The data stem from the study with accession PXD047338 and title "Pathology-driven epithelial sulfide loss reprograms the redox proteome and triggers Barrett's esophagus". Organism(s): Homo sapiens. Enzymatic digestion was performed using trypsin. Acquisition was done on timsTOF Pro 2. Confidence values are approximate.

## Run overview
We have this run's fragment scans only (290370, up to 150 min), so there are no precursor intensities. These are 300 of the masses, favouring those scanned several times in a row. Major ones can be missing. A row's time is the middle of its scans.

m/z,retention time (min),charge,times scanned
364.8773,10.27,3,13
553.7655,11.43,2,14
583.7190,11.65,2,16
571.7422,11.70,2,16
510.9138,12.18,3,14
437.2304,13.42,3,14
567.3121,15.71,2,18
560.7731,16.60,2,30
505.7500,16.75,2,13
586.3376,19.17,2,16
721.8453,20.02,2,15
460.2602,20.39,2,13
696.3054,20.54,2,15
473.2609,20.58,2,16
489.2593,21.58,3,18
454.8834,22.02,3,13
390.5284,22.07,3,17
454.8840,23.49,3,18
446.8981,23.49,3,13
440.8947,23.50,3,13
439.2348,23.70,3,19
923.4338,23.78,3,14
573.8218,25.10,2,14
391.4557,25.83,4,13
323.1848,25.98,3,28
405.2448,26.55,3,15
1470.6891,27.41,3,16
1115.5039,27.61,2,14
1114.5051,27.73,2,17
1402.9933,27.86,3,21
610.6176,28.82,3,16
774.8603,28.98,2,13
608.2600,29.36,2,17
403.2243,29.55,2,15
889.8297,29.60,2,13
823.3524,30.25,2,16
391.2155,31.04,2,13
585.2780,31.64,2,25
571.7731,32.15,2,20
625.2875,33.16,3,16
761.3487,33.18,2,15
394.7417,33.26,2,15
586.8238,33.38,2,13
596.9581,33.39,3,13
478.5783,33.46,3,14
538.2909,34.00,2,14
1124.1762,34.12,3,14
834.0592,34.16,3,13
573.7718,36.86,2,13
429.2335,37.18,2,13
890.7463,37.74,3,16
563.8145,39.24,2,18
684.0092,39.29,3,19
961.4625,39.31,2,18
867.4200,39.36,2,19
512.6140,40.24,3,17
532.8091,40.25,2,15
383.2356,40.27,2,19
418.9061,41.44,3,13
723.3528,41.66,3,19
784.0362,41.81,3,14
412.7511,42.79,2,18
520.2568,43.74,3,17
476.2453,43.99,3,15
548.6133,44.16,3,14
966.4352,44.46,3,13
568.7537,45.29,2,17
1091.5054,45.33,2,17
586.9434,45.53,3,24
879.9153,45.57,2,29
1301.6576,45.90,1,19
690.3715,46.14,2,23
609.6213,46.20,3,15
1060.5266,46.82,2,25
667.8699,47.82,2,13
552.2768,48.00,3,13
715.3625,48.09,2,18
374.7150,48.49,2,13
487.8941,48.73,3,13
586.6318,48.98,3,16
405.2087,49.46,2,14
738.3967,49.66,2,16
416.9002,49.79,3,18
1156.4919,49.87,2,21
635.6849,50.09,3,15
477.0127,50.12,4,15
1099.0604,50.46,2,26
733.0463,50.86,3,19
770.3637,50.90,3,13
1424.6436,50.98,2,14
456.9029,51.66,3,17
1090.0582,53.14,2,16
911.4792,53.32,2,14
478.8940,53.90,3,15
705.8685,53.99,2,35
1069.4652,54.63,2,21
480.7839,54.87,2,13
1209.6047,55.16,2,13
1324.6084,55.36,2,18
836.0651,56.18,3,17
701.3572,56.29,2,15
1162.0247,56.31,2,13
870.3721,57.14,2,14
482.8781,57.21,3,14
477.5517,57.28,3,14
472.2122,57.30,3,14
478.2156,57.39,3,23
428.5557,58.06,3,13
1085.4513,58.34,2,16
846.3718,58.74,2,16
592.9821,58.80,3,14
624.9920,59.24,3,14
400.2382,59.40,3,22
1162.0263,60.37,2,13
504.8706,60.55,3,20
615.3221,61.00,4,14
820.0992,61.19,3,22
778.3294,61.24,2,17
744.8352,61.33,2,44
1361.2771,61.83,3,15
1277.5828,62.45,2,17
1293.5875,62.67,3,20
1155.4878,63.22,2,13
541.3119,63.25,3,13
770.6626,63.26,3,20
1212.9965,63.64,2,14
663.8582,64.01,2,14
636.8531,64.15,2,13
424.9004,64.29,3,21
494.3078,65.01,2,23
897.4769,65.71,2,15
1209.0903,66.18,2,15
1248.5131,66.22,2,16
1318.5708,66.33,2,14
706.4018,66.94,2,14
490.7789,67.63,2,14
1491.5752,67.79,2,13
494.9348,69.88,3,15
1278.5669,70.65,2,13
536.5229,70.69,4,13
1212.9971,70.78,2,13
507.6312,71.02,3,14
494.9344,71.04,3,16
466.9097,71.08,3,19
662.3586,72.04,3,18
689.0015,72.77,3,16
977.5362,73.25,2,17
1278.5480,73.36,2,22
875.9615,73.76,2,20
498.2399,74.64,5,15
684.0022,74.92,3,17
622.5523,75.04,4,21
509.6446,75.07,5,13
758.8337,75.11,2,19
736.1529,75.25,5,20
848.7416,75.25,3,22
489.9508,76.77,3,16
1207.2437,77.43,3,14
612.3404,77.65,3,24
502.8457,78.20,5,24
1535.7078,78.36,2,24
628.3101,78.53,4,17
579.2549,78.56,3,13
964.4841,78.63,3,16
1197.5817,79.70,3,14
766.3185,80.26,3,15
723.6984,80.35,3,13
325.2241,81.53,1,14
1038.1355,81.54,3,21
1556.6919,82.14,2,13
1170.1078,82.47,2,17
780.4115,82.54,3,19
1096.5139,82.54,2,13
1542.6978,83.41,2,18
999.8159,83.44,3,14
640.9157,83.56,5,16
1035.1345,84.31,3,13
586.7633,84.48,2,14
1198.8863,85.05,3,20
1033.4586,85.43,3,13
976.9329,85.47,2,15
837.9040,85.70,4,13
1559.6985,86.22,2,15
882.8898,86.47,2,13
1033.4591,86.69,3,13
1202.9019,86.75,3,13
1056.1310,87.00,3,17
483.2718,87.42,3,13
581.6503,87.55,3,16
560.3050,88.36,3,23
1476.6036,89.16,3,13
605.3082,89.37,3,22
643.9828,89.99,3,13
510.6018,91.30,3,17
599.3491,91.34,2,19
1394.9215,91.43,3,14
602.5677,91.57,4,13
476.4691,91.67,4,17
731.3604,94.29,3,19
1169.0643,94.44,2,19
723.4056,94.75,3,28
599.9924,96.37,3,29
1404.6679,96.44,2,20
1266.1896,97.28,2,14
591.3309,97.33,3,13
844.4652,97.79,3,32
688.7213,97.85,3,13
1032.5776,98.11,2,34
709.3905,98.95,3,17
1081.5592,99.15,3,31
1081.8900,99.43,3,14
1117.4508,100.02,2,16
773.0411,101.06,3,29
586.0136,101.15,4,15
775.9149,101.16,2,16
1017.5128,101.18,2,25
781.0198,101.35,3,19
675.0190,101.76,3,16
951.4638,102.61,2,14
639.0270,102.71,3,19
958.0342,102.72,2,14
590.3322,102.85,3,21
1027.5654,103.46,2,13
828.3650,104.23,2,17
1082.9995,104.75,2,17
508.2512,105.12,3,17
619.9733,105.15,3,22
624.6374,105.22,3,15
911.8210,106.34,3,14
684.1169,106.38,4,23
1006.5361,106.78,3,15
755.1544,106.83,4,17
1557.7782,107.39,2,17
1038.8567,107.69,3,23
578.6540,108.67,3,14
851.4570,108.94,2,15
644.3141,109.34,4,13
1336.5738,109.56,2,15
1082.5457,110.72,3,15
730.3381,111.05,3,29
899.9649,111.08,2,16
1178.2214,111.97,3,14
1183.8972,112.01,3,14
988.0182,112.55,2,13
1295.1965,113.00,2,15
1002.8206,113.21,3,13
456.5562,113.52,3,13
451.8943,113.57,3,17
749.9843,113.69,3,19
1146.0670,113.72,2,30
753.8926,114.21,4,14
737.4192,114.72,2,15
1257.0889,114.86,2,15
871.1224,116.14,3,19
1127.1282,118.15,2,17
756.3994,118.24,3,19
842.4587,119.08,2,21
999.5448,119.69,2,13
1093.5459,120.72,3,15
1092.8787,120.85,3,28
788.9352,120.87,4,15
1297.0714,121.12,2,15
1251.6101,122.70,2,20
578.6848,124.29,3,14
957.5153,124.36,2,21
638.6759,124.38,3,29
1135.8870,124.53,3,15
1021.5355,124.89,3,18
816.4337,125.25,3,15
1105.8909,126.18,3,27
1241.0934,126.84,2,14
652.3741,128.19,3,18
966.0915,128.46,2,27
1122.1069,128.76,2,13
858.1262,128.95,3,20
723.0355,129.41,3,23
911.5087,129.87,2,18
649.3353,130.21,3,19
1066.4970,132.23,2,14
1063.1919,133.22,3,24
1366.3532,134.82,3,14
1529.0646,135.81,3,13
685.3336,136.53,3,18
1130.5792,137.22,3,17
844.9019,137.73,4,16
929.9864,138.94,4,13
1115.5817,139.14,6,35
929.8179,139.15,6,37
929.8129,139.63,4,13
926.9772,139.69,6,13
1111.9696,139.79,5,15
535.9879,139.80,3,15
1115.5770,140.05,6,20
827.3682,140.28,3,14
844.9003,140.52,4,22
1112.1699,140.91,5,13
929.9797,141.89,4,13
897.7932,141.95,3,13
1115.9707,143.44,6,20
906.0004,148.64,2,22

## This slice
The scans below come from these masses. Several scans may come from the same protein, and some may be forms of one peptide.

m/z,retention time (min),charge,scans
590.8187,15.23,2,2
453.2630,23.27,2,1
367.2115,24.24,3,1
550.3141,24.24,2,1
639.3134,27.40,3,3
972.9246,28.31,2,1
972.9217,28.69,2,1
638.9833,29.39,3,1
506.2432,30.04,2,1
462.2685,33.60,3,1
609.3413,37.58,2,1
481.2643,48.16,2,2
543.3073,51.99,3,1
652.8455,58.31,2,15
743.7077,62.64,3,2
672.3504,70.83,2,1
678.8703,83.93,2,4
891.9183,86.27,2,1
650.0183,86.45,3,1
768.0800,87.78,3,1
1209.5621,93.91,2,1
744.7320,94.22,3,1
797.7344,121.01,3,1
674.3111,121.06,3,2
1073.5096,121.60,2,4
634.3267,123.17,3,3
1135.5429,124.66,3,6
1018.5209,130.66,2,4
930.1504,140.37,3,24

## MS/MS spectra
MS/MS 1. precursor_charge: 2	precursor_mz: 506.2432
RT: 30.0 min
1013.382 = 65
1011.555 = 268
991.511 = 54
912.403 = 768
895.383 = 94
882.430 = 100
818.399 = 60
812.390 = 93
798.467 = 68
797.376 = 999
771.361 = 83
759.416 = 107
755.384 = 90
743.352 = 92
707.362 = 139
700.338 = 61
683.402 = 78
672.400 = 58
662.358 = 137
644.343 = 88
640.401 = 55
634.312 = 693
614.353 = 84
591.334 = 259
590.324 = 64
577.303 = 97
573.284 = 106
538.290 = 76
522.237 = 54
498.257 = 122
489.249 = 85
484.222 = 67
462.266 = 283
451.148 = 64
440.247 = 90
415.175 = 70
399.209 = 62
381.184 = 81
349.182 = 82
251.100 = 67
Call: VDYGDISSR
Confidence: 0.99
From: Polypeptide N-acetylgalactosaminyltransferase 1 (GALNT1, Q10472)
What each peak is: 349.182 -> y3, 451.148 -> internal-DYGD, 462.266 -> y4, 634.312 -> y6, 797.376 -> y7, 895.383 -> y8-NH3, 912.403 -> y8

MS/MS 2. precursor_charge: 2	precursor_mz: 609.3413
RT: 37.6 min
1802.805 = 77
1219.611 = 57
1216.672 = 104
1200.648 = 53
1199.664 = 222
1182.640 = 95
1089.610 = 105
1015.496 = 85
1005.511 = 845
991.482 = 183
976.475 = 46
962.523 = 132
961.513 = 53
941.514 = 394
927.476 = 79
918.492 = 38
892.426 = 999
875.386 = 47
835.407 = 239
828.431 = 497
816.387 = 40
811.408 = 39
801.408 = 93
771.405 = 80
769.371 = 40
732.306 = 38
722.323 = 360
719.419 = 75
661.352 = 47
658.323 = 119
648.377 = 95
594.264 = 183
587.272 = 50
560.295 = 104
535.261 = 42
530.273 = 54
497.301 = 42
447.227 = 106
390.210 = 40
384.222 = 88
Call: QKNQAVNFLR
Confidence: 0.90
From: Charged multivesicular body protein 1b (CHMP1B, Q7LBR1)
What each peak is: 648.377 -> y5, 719.419 -> y6, 961.513 -> y8, 1089.610 -> y9
Further peaks fit a co-eluting peptide: NVIGLQM(ox)GTNR [z=2] - 384.222 -> b4, 390.210 -> y3, 594.264 -> y5, 722.323 -> y6, 835.407 -> y7, 892.426 -> y8, 1005.511 -> y9

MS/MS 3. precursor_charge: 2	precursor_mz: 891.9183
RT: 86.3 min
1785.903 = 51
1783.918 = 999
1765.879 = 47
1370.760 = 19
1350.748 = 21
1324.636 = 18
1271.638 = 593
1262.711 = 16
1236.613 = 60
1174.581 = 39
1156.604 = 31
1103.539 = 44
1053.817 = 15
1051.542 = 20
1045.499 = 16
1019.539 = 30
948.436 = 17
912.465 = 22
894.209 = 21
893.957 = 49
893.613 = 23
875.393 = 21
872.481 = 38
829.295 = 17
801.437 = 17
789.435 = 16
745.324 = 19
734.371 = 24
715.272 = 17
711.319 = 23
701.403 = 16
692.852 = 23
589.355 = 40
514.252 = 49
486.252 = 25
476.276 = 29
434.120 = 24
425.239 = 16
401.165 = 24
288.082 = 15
Call: (ac)-M(ox)EDLGENTM(ox)VLSTLR
Confidence: 0.60
From: Mitotic spindle assembly checkpoint protein MAD1 (MAD1L1, Q9Y6D9), if the peptide is right
What each peak is: 434.120 -> b3, 476.276 -> y4, 715.272 -> b6-H2O, 829.295 -> b7-H2O, 1236.613 -> y11

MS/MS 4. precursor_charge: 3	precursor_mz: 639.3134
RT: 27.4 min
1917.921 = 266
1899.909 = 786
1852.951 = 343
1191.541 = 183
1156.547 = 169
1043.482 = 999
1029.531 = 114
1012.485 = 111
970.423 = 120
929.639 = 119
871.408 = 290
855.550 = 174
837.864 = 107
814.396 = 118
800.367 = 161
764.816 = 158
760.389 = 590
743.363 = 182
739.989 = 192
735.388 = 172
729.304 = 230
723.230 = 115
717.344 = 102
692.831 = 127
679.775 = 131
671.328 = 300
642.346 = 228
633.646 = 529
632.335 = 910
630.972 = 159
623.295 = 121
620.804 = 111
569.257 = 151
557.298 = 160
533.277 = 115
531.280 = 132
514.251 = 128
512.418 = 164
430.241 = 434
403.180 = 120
Call: KVQAEDEAN(deam)GLQTTPASR
Confidence: 0.85
From: CAP-Gly domain-containing linker protein 1 (CLIP1, P30622)
What each peak is: 430.241 -> y4, 514.251 -> y5-NH3, 531.280 -> y5, 623.295 -> y12(2+), 632.335 -> y6, 633.646 -> prec-NH3(3+), 671.328 -> b6, 743.363 -> y7-NH3, 760.389 -> y7, 800.367 -> b7, 871.408 -> b8, 1043.482 -> b10, 1156.547 -> b11

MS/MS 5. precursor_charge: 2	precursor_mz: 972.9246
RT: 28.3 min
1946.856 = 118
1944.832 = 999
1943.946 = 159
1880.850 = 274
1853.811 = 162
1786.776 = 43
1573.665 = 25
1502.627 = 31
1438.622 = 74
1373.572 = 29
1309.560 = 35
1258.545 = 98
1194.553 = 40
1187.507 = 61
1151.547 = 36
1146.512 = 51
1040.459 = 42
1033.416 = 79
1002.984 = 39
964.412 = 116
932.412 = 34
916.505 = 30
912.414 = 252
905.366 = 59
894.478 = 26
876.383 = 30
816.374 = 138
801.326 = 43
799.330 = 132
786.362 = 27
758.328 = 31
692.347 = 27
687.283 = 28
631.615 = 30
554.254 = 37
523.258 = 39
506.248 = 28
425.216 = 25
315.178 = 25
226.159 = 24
Call: AAQTAEDAM(ox)QIMEQM(diox)TK
Confidence: 0.65
Competing matches: AAQTAEDAM(ox)QIM(diox)EQMTK, probability 0.25
The fragments leave the site open.
From: CAP-Gly domain-containing linker protein 1 (CLIP1, P30622)
What each peak is (top candidate): 425.216 -> b5-H2O, 554.254 -> b6-H2O, 758.328 -> b8, 799.330 -> y6, 905.366 -> b9, 912.414 -> y7, 964.412 -> prec-NH3(2+), 1033.416 -> b10, 1040.459 -> y8, 1146.512 -> b11, 1187.507 -> y9, 1194.553 -> y10-CH4SO, 1258.545 -> y10, 1373.572 -> y11, 1438.622 -> y12-CH4SO, 1502.627 -> y12, 1573.665 -> y13, 1944.832 -> prec

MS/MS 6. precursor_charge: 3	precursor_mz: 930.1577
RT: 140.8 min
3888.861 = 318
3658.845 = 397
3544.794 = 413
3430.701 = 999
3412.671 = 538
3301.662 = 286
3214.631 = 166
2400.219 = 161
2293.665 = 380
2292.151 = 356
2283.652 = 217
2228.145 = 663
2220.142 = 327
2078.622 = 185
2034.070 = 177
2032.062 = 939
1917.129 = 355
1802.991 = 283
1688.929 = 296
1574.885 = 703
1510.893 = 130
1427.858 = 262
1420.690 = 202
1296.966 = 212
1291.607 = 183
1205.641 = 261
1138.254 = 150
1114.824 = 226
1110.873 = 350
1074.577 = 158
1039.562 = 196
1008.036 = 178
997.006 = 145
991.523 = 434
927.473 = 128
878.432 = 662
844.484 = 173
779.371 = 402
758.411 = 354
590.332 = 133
Call: FLDSLSPSVHM(ox)RSLLLDSTQRLEK
Confidence: 0.50
From: Ciliogenesis and planar polarity effector 1 (CPLANE1, Q9H799), if the peptide is right
What each peak is: 1008.036 -> b18(2+), 1688.929 -> y14-NH3, 2400.219 -> b21

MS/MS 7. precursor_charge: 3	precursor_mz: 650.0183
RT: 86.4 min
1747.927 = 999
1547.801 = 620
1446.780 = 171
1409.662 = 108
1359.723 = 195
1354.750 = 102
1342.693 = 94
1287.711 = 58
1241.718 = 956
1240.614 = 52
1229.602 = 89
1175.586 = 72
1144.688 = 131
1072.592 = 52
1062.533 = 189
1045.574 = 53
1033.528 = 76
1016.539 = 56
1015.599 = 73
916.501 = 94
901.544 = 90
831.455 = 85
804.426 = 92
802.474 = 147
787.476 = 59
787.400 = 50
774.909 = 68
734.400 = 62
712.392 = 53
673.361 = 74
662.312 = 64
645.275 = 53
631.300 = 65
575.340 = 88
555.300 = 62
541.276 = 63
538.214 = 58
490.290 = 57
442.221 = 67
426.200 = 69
Call: SISITSALLTEKDAELEK
Confidence: 0.90
From: CAP-Gly domain-containing linker protein 1 (CLIP1, P30622)
What each peak is: 1062.533 -> y9, 1342.693 -> b13-NH3, 1359.723 -> b13, 1446.780 -> y13, 1547.801 -> y14, 1747.927 -> y16

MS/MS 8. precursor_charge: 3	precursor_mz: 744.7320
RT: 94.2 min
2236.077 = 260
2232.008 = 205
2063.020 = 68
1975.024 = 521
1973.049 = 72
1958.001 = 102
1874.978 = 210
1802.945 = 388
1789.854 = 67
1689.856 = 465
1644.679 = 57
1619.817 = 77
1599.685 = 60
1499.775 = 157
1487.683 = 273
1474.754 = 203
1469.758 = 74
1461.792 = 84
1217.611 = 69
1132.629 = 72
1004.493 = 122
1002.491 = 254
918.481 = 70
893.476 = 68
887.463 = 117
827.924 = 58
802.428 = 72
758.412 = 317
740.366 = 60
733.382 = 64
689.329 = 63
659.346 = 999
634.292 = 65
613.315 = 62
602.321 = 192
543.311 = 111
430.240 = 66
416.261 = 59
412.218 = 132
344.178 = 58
Call: none found

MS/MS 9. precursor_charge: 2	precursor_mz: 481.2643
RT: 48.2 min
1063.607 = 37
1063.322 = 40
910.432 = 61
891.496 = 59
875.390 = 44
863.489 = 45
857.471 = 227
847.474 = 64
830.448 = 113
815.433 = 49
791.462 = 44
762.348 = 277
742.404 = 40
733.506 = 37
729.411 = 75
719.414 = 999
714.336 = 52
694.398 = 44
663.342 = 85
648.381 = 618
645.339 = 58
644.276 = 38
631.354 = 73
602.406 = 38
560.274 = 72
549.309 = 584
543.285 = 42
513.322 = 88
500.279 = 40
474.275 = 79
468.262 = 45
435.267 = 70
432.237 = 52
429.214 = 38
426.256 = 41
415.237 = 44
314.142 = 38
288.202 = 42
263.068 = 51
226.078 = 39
Call: NQAVNFLR
Confidence: 0.99
From: Charged multivesicular body protein 1b (CHMP1B, Q7LBR1)
What each peak is: 226.078 -> b2-NH3, 288.202 -> y2, 314.142 -> b3, 435.267 -> y3, 549.309 -> y4, 631.354 -> y5-NH3, 648.381 -> y5, 719.414 -> y6, 830.448 -> y7-NH3, 847.474 -> y7

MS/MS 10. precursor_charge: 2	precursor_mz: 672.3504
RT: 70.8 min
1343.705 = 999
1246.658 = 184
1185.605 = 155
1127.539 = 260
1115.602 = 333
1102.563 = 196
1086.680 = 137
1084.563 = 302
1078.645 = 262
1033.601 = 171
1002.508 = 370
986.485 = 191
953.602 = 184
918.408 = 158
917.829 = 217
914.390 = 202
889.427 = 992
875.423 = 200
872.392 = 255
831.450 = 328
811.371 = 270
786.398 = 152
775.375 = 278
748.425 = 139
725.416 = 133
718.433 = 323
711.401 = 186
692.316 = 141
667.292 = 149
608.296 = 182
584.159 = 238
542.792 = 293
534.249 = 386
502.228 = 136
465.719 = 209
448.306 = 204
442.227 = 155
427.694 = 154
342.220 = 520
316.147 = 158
Call: VELLNQLEEEK
Confidence: 0.99
From: CAP-Gly domain-containing linker protein 1 (CLIP1, P30622)
What each peak is: 534.249 -> y4, 775.375 -> y6, 872.392 -> y7-NH3, 889.427 -> y7, 1002.508 -> y8, 1115.602 -> y9, 1343.705 -> prec

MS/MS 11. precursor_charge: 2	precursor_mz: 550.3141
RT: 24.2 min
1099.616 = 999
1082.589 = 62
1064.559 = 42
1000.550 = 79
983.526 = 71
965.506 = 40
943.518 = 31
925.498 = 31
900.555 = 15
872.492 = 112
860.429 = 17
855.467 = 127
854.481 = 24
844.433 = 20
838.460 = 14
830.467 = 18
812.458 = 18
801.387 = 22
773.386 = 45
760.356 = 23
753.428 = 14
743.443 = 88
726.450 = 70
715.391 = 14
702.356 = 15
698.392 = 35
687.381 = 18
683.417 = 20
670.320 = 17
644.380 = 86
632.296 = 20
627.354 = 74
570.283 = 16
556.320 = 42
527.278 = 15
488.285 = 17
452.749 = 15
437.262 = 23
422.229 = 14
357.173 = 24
Call: VQEVAELRR
Confidence: 0.99
From: CAP-Gly domain-containing linker protein 1 (CLIP1, P30622)
What each peak is: 357.173 -> b3, 527.278 -> b5, 556.320 -> y4-NH3, 627.354 -> y5-NH3, 644.380 -> y5, 743.443 -> y6, 854.481 -> y7-H2O, 855.467 -> y7-NH3, 872.492 -> y7, 925.498 -> b8, 983.526 -> y8-NH3, 1000.550 -> y8, 1099.616 -> prec

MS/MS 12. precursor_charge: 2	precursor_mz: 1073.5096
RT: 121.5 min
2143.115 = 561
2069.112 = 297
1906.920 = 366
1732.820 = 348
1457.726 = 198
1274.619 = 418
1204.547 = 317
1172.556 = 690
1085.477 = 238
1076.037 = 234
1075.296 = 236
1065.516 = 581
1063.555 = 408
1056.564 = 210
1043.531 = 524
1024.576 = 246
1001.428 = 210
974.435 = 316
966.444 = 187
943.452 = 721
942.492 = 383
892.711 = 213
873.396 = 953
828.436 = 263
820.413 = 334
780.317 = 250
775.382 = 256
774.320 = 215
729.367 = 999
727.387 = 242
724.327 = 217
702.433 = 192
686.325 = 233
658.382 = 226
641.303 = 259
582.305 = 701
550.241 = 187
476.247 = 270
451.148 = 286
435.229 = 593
Call: (pyro)-QLVTSM(ox)DVTETNVFFYPR
Confidence: 0.99
From: Protein transport protein Sec24C (SEC24C, P53992)
What each peak is: 435.229 -> y3, 451.148 -> internal-TSM(ox)D, 582.305 -> y4, 641.303 -> b6-H2O, 729.367 -> y5, 774.320 -> b7, 828.436 -> y6, 873.396 -> b8, 942.492 -> y7, 974.435 -> b9, 1043.531 -> y8, 1085.477 -> b10-H2O, 1172.556 -> y9, 1204.547 -> b11

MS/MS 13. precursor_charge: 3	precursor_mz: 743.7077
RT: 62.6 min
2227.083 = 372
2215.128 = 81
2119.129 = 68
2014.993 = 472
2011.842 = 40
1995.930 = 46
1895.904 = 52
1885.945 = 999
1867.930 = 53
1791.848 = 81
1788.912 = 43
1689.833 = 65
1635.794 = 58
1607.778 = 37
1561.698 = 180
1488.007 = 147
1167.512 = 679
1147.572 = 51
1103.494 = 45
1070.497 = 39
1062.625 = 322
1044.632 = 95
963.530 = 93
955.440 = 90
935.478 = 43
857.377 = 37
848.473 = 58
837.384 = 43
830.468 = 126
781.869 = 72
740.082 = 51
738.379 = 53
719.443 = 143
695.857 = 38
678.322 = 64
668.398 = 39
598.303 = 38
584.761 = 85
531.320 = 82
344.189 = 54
Call: TLEPVKPPTVPNDYM(ox)TSPAR
Confidence: 0.90
From: Abl interactor 1 (ABI1, Q8IZP0)
What each peak is: 668.398 -> b6, 678.322 -> y6, 1062.625 -> b10, 1167.512 -> y10, 1689.833 -> y15, 1788.912 -> y16, 1867.930 -> y17-H2O, 1885.945 -> y17, 2014.993 -> y18

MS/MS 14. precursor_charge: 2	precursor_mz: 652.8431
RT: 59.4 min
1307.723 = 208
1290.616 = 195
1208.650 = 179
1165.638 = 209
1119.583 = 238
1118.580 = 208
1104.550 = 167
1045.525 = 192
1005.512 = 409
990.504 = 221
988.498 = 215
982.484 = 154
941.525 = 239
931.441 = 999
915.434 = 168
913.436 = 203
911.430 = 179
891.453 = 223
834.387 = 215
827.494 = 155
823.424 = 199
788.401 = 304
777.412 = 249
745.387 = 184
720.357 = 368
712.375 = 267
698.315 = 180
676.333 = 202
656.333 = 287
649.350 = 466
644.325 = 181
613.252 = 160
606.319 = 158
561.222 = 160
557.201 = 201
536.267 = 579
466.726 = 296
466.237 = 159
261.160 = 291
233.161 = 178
Call: SVLNNQLLEM(ox)K
Confidence: 0.99
From: CAP-Gly domain-containing linker protein 1 (CLIP1, P30622)
What each peak is: 536.267 -> y4, 644.325 -> prec-NH3(2+), 649.350 -> y5, 656.333 -> b6, 777.412 -> y6, 891.453 -> y7, 1118.580 -> y9, 1119.583 -> y9 13C

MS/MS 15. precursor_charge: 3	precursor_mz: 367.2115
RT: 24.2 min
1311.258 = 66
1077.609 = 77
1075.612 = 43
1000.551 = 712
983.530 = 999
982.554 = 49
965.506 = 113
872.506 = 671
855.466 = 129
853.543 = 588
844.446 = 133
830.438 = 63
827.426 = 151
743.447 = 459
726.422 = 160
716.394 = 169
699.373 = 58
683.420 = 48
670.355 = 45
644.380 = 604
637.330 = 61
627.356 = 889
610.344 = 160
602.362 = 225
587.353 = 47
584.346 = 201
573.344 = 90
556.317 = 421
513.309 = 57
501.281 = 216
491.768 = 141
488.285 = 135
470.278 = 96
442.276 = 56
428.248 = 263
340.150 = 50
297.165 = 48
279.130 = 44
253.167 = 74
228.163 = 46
The same neutral mass as scan 11, in a different charge state and at about the same time. Recurring here: that scan's y5, y6 and y8.
Call: VQEVAELRR
Confidence: 0.99
From: CAP-Gly domain-containing linker protein 1 (CLIP1, P30622)
What each peak is: 340.150 -> b3-NH3, 491.768 -> y8-H2O(2+), 556.317 -> y4-NH3, 573.344 -> y4, 627.356 -> y5-NH3, 644.380 -> y5, 726.422 -> y6-NH3, 743.447 -> y6, 855.466 -> y7-NH3, 983.530 -> y8-NH3, 1000.551 -> y8

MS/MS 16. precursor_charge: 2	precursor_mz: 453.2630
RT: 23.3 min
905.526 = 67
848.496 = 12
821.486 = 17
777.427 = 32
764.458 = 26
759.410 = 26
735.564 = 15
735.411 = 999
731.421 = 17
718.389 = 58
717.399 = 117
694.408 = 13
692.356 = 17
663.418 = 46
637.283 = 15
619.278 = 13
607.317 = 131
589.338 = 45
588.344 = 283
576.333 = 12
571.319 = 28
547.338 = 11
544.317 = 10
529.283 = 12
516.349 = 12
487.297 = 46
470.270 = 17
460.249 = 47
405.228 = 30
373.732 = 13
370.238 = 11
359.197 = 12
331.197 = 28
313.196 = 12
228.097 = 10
Call: GIFTRPSK
Confidence: 0.99
From: CAP-Gly domain-containing linker protein 1 (CLIP1, P30622) (or a close relative)
What each peak is: 331.197 -> y3, 470.270 -> y4-NH3, 487.297 -> y4, 571.319 -> y5-NH3, 588.344 -> y5, 717.399 -> y6-H2O, 718.389 -> y6-NH3, 731.421 -> a7, 735.411 -> y6, 759.410 -> b7, 848.496 -> y7

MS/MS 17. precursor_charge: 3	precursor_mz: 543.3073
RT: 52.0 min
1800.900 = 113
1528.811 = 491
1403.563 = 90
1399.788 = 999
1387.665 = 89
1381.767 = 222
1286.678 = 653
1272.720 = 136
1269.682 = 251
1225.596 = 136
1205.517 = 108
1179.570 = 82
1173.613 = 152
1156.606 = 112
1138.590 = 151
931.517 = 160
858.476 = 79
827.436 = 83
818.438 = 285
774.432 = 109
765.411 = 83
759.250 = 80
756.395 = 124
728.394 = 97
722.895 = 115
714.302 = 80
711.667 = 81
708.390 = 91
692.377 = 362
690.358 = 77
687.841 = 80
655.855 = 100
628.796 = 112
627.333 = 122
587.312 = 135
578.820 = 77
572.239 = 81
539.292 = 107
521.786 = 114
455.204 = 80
Call: VELLNQLEEEKRK
Confidence: 0.90
From: CAP-Gly domain-containing linker protein 1 (CLIP1, P30622)
What each peak is: 521.786 -> y8-NH3(2+), 587.312 -> y9(2+), 756.395 -> y12-NH3(2+), 818.438 -> y6, 931.517 -> y7, 1156.606 -> y9-NH3, 1173.613 -> y9, 1179.570 -> b10-H2O, 1269.682 -> y10-NH3, 1381.767 -> y11-H2O, 1399.788 -> y11, 1528.811 -> y12

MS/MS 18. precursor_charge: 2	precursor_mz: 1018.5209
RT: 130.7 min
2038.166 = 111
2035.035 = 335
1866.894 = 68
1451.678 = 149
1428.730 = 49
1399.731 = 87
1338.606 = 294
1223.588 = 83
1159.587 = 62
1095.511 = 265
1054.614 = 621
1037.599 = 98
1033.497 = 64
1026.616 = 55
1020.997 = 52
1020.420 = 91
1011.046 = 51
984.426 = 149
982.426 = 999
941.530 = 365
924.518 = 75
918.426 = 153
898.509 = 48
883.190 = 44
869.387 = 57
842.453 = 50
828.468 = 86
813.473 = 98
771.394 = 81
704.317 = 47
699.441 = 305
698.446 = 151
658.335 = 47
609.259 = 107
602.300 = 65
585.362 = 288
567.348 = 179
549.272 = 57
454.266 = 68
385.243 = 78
Call: AVITSLLDQIPEM(ox)FADTR
Confidence: 0.90
From: Protein transport protein Sec24C (SEC24C, P53992)
What each peak is: 385.243 -> b4, 454.266 -> b5-H2O, 567.348 -> b6-H2O, 585.362 -> b6, 698.446 -> b7, 813.473 -> b8, 918.426 -> y8-CH4SO, 924.518 -> b9-NH3, 941.530 -> b9, 982.426 -> y8, 1026.616 -> a10, 1037.599 -> b10-NH3, 1054.614 -> b10, 1095.511 -> y9, 1223.588 -> y10, 1338.606 -> y11, 1451.678 -> y12

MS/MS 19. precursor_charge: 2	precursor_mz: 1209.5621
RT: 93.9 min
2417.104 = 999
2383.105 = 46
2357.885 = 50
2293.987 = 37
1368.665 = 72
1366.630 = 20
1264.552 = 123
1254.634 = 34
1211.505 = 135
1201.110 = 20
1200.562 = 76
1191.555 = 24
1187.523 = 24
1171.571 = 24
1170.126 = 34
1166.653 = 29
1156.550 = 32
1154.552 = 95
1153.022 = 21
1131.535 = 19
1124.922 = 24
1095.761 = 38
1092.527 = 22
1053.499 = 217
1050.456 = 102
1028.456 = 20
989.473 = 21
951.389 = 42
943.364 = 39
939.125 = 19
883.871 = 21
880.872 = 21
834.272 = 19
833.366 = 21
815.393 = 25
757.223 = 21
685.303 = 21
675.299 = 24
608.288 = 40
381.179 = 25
Call: VEFETSEEVDVTPTFDTM(ox)GLR
Confidence: 0.60
From: Eukaryotic initiation factor 4A-III (EIF4A3, P38919), if the peptide is right
What each peak is: 675.299 -> b6-H2O, 951.389 -> b8, 1050.456 -> b9, 1053.499 -> y9, 1154.552 -> y10, 1264.552 -> b11

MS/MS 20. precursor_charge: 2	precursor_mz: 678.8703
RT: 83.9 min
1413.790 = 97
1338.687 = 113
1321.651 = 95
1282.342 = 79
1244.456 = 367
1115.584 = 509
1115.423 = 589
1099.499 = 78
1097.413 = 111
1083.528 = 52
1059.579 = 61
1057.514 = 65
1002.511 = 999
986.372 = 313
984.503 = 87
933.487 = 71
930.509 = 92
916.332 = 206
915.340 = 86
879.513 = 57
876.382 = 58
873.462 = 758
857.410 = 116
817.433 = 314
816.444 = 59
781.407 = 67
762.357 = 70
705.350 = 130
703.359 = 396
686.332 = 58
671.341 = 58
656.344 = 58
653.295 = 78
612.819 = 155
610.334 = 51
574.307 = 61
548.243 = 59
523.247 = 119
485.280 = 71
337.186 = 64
Call: QLIHRSVVNM(diox)K
Confidence: 0.35
From: Cyclin-dependent kinase 12 (CDK12, Q9NYV4), if the peptide is right
What each peak is: 523.247 -> y4, 984.503 -> y8-H2O, 1002.511 -> y8, 1115.584 -> y9

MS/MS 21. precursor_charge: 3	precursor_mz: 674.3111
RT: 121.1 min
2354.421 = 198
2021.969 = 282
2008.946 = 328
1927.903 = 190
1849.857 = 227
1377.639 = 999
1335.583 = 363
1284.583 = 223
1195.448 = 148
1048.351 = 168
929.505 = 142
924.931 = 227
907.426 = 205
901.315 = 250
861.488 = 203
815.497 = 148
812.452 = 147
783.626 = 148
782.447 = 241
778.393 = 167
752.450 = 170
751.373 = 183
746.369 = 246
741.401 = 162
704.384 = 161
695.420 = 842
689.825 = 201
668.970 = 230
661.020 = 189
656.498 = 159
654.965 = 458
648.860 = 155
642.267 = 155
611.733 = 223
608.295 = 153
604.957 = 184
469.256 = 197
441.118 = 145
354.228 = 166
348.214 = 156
Call: ATENDIYNFFSPLNPVR, carrying an aluminium ion in place of three protons (+23.958 Da) at an undetermined site
Confidence: 0.40
From: Heterogeneous nuclear ribonucleoprotein H (HNRNPH1, P31943) (or a close relative), if the peptide is right
What each peak is: 348.214 -> y6(2+), 695.420 -> y6, 782.447 -> y7, 924.931 -> y15(2+), 929.505 -> y8

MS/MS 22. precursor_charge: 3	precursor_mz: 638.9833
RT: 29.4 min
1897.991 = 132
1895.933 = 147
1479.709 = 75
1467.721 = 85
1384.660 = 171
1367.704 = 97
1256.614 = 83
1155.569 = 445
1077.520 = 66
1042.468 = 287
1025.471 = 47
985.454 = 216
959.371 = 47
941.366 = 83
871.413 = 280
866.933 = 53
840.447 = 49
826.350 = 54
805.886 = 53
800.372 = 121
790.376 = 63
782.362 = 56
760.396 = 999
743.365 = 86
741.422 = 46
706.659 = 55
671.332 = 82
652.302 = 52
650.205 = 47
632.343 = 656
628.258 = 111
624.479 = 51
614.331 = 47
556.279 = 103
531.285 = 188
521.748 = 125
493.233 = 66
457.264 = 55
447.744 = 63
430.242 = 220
Against scan 4, this peptide measures about 0.99 Da lighter. The peaks in common include scan 4's b6, b7, b8, y4, y5, y6 and y7. Moved by the same mass: scan 4's b10 to 1042.468, b11 to 1155.569.
Call: KVQAEDEANGLQTTPASR
Confidence: 0.99
From: CAP-Gly domain-containing linker protein 1 (CLIP1, P30622)
What each peak is: 430.242 -> y4, 493.233 -> b9(2+), 521.748 -> b10(2+), 531.285 -> y5, 614.331 -> y6-H2O, 632.343 -> y6, 671.332 -> b6, 743.365 -> b14(2+), 760.396 -> y7, 782.362 -> b7-H2O, 800.372 -> b7, 871.413 -> b8, 985.454 -> b9, 1025.471 -> b10-NH3, 1042.468 -> b10, 1155.569 -> b11, 1384.660 -> b13, 1467.721 -> b14-H2O

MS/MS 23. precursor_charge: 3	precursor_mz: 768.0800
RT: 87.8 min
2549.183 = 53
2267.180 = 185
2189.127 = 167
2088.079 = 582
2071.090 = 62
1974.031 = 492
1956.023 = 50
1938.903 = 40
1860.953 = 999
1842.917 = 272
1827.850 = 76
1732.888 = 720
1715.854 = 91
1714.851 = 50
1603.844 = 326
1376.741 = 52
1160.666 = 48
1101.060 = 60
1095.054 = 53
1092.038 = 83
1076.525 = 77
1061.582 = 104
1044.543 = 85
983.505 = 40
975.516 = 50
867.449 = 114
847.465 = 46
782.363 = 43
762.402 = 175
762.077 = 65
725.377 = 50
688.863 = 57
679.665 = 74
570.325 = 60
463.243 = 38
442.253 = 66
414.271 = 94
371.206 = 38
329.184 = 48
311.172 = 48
Call: LTNLQENLSEVSQVKETLEK
Confidence: 0.90
From: CAP-Gly domain-containing linker protein 1 (CLIP1, P30622)
What each peak is: 311.172 -> b3-H2O, 329.184 -> b3, 570.325 -> b5, 688.863 -> y12(2+), 762.077 -> prec-H2O(3+), 762.402 -> prec-NH3(3+), 1044.543 -> y18(2+), 1061.582 -> y9, 1095.054 -> y19(2+), 1160.666 -> y10, 1376.741 -> y12, 1603.844 -> y14, 1715.854 -> y15-NH3, 1732.888 -> y15, 1842.917 -> y16-H2O, 1860.953 -> y16, 1956.023 -> y17-H2O, 1974.031 -> y17, 2071.090 -> y18-NH3, 2088.079 -> y18, 2189.127 -> y19

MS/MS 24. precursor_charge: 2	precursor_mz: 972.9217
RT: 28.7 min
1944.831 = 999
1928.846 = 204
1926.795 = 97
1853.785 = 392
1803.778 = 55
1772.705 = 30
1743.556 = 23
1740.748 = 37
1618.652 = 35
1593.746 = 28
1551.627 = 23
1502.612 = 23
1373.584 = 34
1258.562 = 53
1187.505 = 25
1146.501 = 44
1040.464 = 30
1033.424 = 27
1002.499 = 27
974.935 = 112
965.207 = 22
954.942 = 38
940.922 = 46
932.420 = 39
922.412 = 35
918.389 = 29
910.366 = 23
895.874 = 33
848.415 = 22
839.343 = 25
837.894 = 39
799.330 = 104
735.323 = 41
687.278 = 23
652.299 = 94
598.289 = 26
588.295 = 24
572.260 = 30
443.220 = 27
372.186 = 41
Call: AAQTAEDAM(ox)QIM(diox)EQMTK
Confidence: 0.45
Competing matches: AAQTAEDAM(ox)QIMEQM(diox)TK, probability 0.40
The fragments leave the site open.
From: CAP-Gly domain-containing linker protein 1 (CLIP1, P30622)
What each peak is (top candidate): 372.186 -> b4, 443.220 -> b5, 572.260 -> b6, 687.278 -> y11(2+), 799.330 -> y6, 940.922 -> prec-CH4SO(2+), 1033.424 -> b10, 1040.464 -> y8, 1146.501 -> b11, 1187.505 -> y9, 1258.562 -> y10, 1373.584 -> y11, 1502.612 -> y12, 1944.831 -> prec

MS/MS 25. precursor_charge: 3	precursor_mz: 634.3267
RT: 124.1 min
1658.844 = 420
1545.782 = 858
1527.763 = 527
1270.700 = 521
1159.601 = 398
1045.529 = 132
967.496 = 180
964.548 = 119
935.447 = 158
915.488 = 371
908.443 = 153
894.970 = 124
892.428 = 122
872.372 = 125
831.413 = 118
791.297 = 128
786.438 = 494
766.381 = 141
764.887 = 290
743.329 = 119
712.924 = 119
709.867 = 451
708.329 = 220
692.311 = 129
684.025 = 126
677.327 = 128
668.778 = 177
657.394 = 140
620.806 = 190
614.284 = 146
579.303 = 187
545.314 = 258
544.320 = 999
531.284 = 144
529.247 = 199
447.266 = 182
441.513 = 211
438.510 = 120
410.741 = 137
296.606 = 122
Call: (ac)-AELQM(ox)LLEEEIPSGKR
Confidence: 0.99
From: Abl interactor 1 (ABI1, Q8IZP0)
What each peak is: 447.266 -> y4, 544.320 -> y5, 579.303 -> y10(2+), 657.394 -> y6, 764.887 -> y13-NH3(2+), 786.438 -> y7, 915.488 -> y8, 1270.700 -> y11, 1527.763 -> y13-H2O, 1545.782 -> y13, 1658.844 -> y14

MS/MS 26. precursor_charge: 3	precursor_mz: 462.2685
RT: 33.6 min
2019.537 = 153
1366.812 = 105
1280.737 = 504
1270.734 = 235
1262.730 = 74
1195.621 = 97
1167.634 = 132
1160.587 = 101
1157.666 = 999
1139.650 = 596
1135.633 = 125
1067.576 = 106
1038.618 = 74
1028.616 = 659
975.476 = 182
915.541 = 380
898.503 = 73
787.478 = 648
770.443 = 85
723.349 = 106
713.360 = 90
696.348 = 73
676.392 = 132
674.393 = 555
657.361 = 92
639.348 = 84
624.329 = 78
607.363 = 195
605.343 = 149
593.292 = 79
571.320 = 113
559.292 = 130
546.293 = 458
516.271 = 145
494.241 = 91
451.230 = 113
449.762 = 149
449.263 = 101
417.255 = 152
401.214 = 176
Call: NLELQLKENKR
Confidence: 0.99
From: CAP-Gly domain-containing linker protein 1 (CLIP1, P30622)
What each peak is: 417.255 -> y3, 449.263 -> y7-H2O(2+), 449.762 -> y7-NH3(2+), 546.293 -> y4, 657.361 -> y5-NH3, 674.393 -> y5, 770.443 -> y6-NH3, 787.478 -> y6, 898.503 -> y7-NH3, 915.541 -> y7, 1028.616 -> y8, 1139.650 -> y9-H2O, 1157.666 -> y9, 1270.734 -> y10

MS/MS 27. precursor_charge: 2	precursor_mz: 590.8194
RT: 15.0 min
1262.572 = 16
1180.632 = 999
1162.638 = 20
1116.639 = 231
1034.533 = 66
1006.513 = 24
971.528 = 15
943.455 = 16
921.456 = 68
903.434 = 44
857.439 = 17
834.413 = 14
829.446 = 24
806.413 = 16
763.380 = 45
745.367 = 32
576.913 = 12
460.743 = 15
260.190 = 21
Call: RVM(ox)ATTSASLK
Confidence: 0.90
From: CAP-Gly domain-containing linker protein 1 (CLIP1, P30622)
What each peak is: 745.367 -> b7-H2O, 763.380 -> b7, 834.413 -> b8, 903.434 -> b9-H2O, 921.456 -> b9, 1006.513 -> y10-H2O, 1034.533 -> b10, 1180.632 -> prec

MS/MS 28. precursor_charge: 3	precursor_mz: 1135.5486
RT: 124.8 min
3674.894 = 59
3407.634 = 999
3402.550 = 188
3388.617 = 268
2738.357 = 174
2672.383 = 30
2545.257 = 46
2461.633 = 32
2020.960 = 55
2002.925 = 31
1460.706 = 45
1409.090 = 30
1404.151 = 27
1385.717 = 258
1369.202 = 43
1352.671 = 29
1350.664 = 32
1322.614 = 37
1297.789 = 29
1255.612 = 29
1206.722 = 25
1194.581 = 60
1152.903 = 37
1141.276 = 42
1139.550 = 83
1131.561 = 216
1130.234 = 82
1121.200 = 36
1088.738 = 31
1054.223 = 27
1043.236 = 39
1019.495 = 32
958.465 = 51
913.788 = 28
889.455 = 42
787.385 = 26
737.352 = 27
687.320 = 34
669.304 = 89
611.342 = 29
Call: not identified

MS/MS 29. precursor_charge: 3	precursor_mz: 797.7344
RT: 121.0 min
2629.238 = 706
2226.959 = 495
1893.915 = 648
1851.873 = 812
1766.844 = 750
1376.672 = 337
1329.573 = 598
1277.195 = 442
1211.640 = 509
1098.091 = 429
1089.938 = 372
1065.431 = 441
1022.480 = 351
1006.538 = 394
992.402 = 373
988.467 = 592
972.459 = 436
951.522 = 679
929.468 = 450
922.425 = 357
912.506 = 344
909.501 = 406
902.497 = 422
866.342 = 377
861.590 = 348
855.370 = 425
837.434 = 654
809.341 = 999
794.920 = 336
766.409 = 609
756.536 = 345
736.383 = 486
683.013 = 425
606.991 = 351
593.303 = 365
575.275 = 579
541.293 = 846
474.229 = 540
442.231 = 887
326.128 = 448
Call: VQDVVPQALLDQYLSM(ox)TDPSR
Confidence: 0.90
From: Serine/threonine-protein phosphatase 4 regulatory subunit 1 (PPP4R1, Q8TF05)
What each peak is: 326.128 -> b3-NH3, 442.231 -> b4, 474.229 -> y4, 541.293 -> b5, 575.275 -> y5, 766.409 -> b7, 809.341 -> y7, 837.434 -> b8, 922.425 -> y8

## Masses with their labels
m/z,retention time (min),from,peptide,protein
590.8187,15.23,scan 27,RVM(ox)ATTSASLK,CLIP1
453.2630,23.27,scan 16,GIFTRPSK,CLIP1 (or a close relative)
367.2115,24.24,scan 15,VQEVAELRR,CLIP1
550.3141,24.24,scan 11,VQEVAELRR,CLIP1
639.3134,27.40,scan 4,KVQAEDEAN(deam)GLQTTPASR,CLIP1
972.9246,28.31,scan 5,AAQTAEDAM(ox)QIMEQM(diox)TK (site uncertain),CLIP1
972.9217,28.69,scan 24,AAQTAEDAM(ox)QIM(diox)EQMTK (site uncertain),CLIP1
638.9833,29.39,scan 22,KVQAEDEANGLQTTPASR,CLIP1
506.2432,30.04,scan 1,VDYGDISSR,GALNT1
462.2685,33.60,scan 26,NLELQLKENKR,CLIP1
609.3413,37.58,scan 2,QKNQAVNFLR,CHMP1B
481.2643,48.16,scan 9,NQAVNFLR,CHMP1B
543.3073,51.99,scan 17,VELLNQLEEEKRK,CLIP1
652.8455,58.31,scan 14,SVLNNQLLEM(ox)K,CLIP1
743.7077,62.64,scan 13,TLEPVKPPTVPNDYM(ox)TSPAR,ABI1
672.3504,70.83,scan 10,VELLNQLEEEK,CLIP1
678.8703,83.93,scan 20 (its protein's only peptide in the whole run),QLIHRSVVNM(diox)K (only a guess),"CDK12, if the peptide is right (rests on one peptide)"
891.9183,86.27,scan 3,(ac)-M(ox)EDLGENTM(ox)VLSTLR (uncertain),"MAD1L1, if the peptide is right"
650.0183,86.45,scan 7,SISITSALLTEKDAELEK,CLIP1
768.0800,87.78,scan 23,LTNLQENLSEVSQVKETLEK,CLIP1
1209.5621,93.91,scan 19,VEFETSEEVDVTPTFDTM(ox)GLR (uncertain),"EIF4A3, if the peptide is right"
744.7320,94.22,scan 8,no label,-
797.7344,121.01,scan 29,VQDVVPQALLDQYLSM(ox)TDPSR,PPP4R1
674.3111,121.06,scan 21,ATENDIYNFFSPLNPVR with an aluminium ion in place of three protons (+23.958 Da) (unlocalised) (only a guess),"HNRNPH1 (or a close relative), if the peptide is right"
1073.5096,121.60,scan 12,(pyro)-QLVTSM(ox)DVTETNVFFYPR,SEC24C
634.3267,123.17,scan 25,(ac)-AELQM(ox)LLEEEIPSGKR,ABI1
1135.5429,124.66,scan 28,no label,-
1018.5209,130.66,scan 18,AVITSLLDQIPEM(ox)FADTR,SEC24C
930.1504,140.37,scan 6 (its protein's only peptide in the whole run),FLDSLSPSVHM(ox)RSLLLDSTQRLEK (uncertain),"CPLANE1, if the peptide is right (rests on one peptide)"

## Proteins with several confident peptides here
- Scans 2 and 9: 2 peptides of Charged multivesicular body protein 1b (CHMP1B, Q7LBR1). These scans cover residues 58-67 of its 199 residues.
- Scans 4, 5, 7, 10, 11, 14, 15, 16, 17, 22, 23, 24, 26 and 27: 11 peptides of CAP-Gly domain-containing linker protein 1 (CLIP1, P30622). These scans cover residues 116-123, 127-144, 298-308, 425-437, 523-531, 832-851, 1084-1100, 1204-1214, 1234-1251 and 1289-1299 of its 1438 residues. 1 of the peptides could also come from a close relative.
- Scans 12 and 18: 2 peptides of Protein transport protein Sec24C (SEC24C, P53992). These scans cover residues 596-613 and 933-950 of its 1094 residues.
- Scans 13 and 25: 2 peptides of Abl interactor 1 (ABI1, Q8IZP0). These scans cover residues 2-17 and 200-219 of its 508 residues.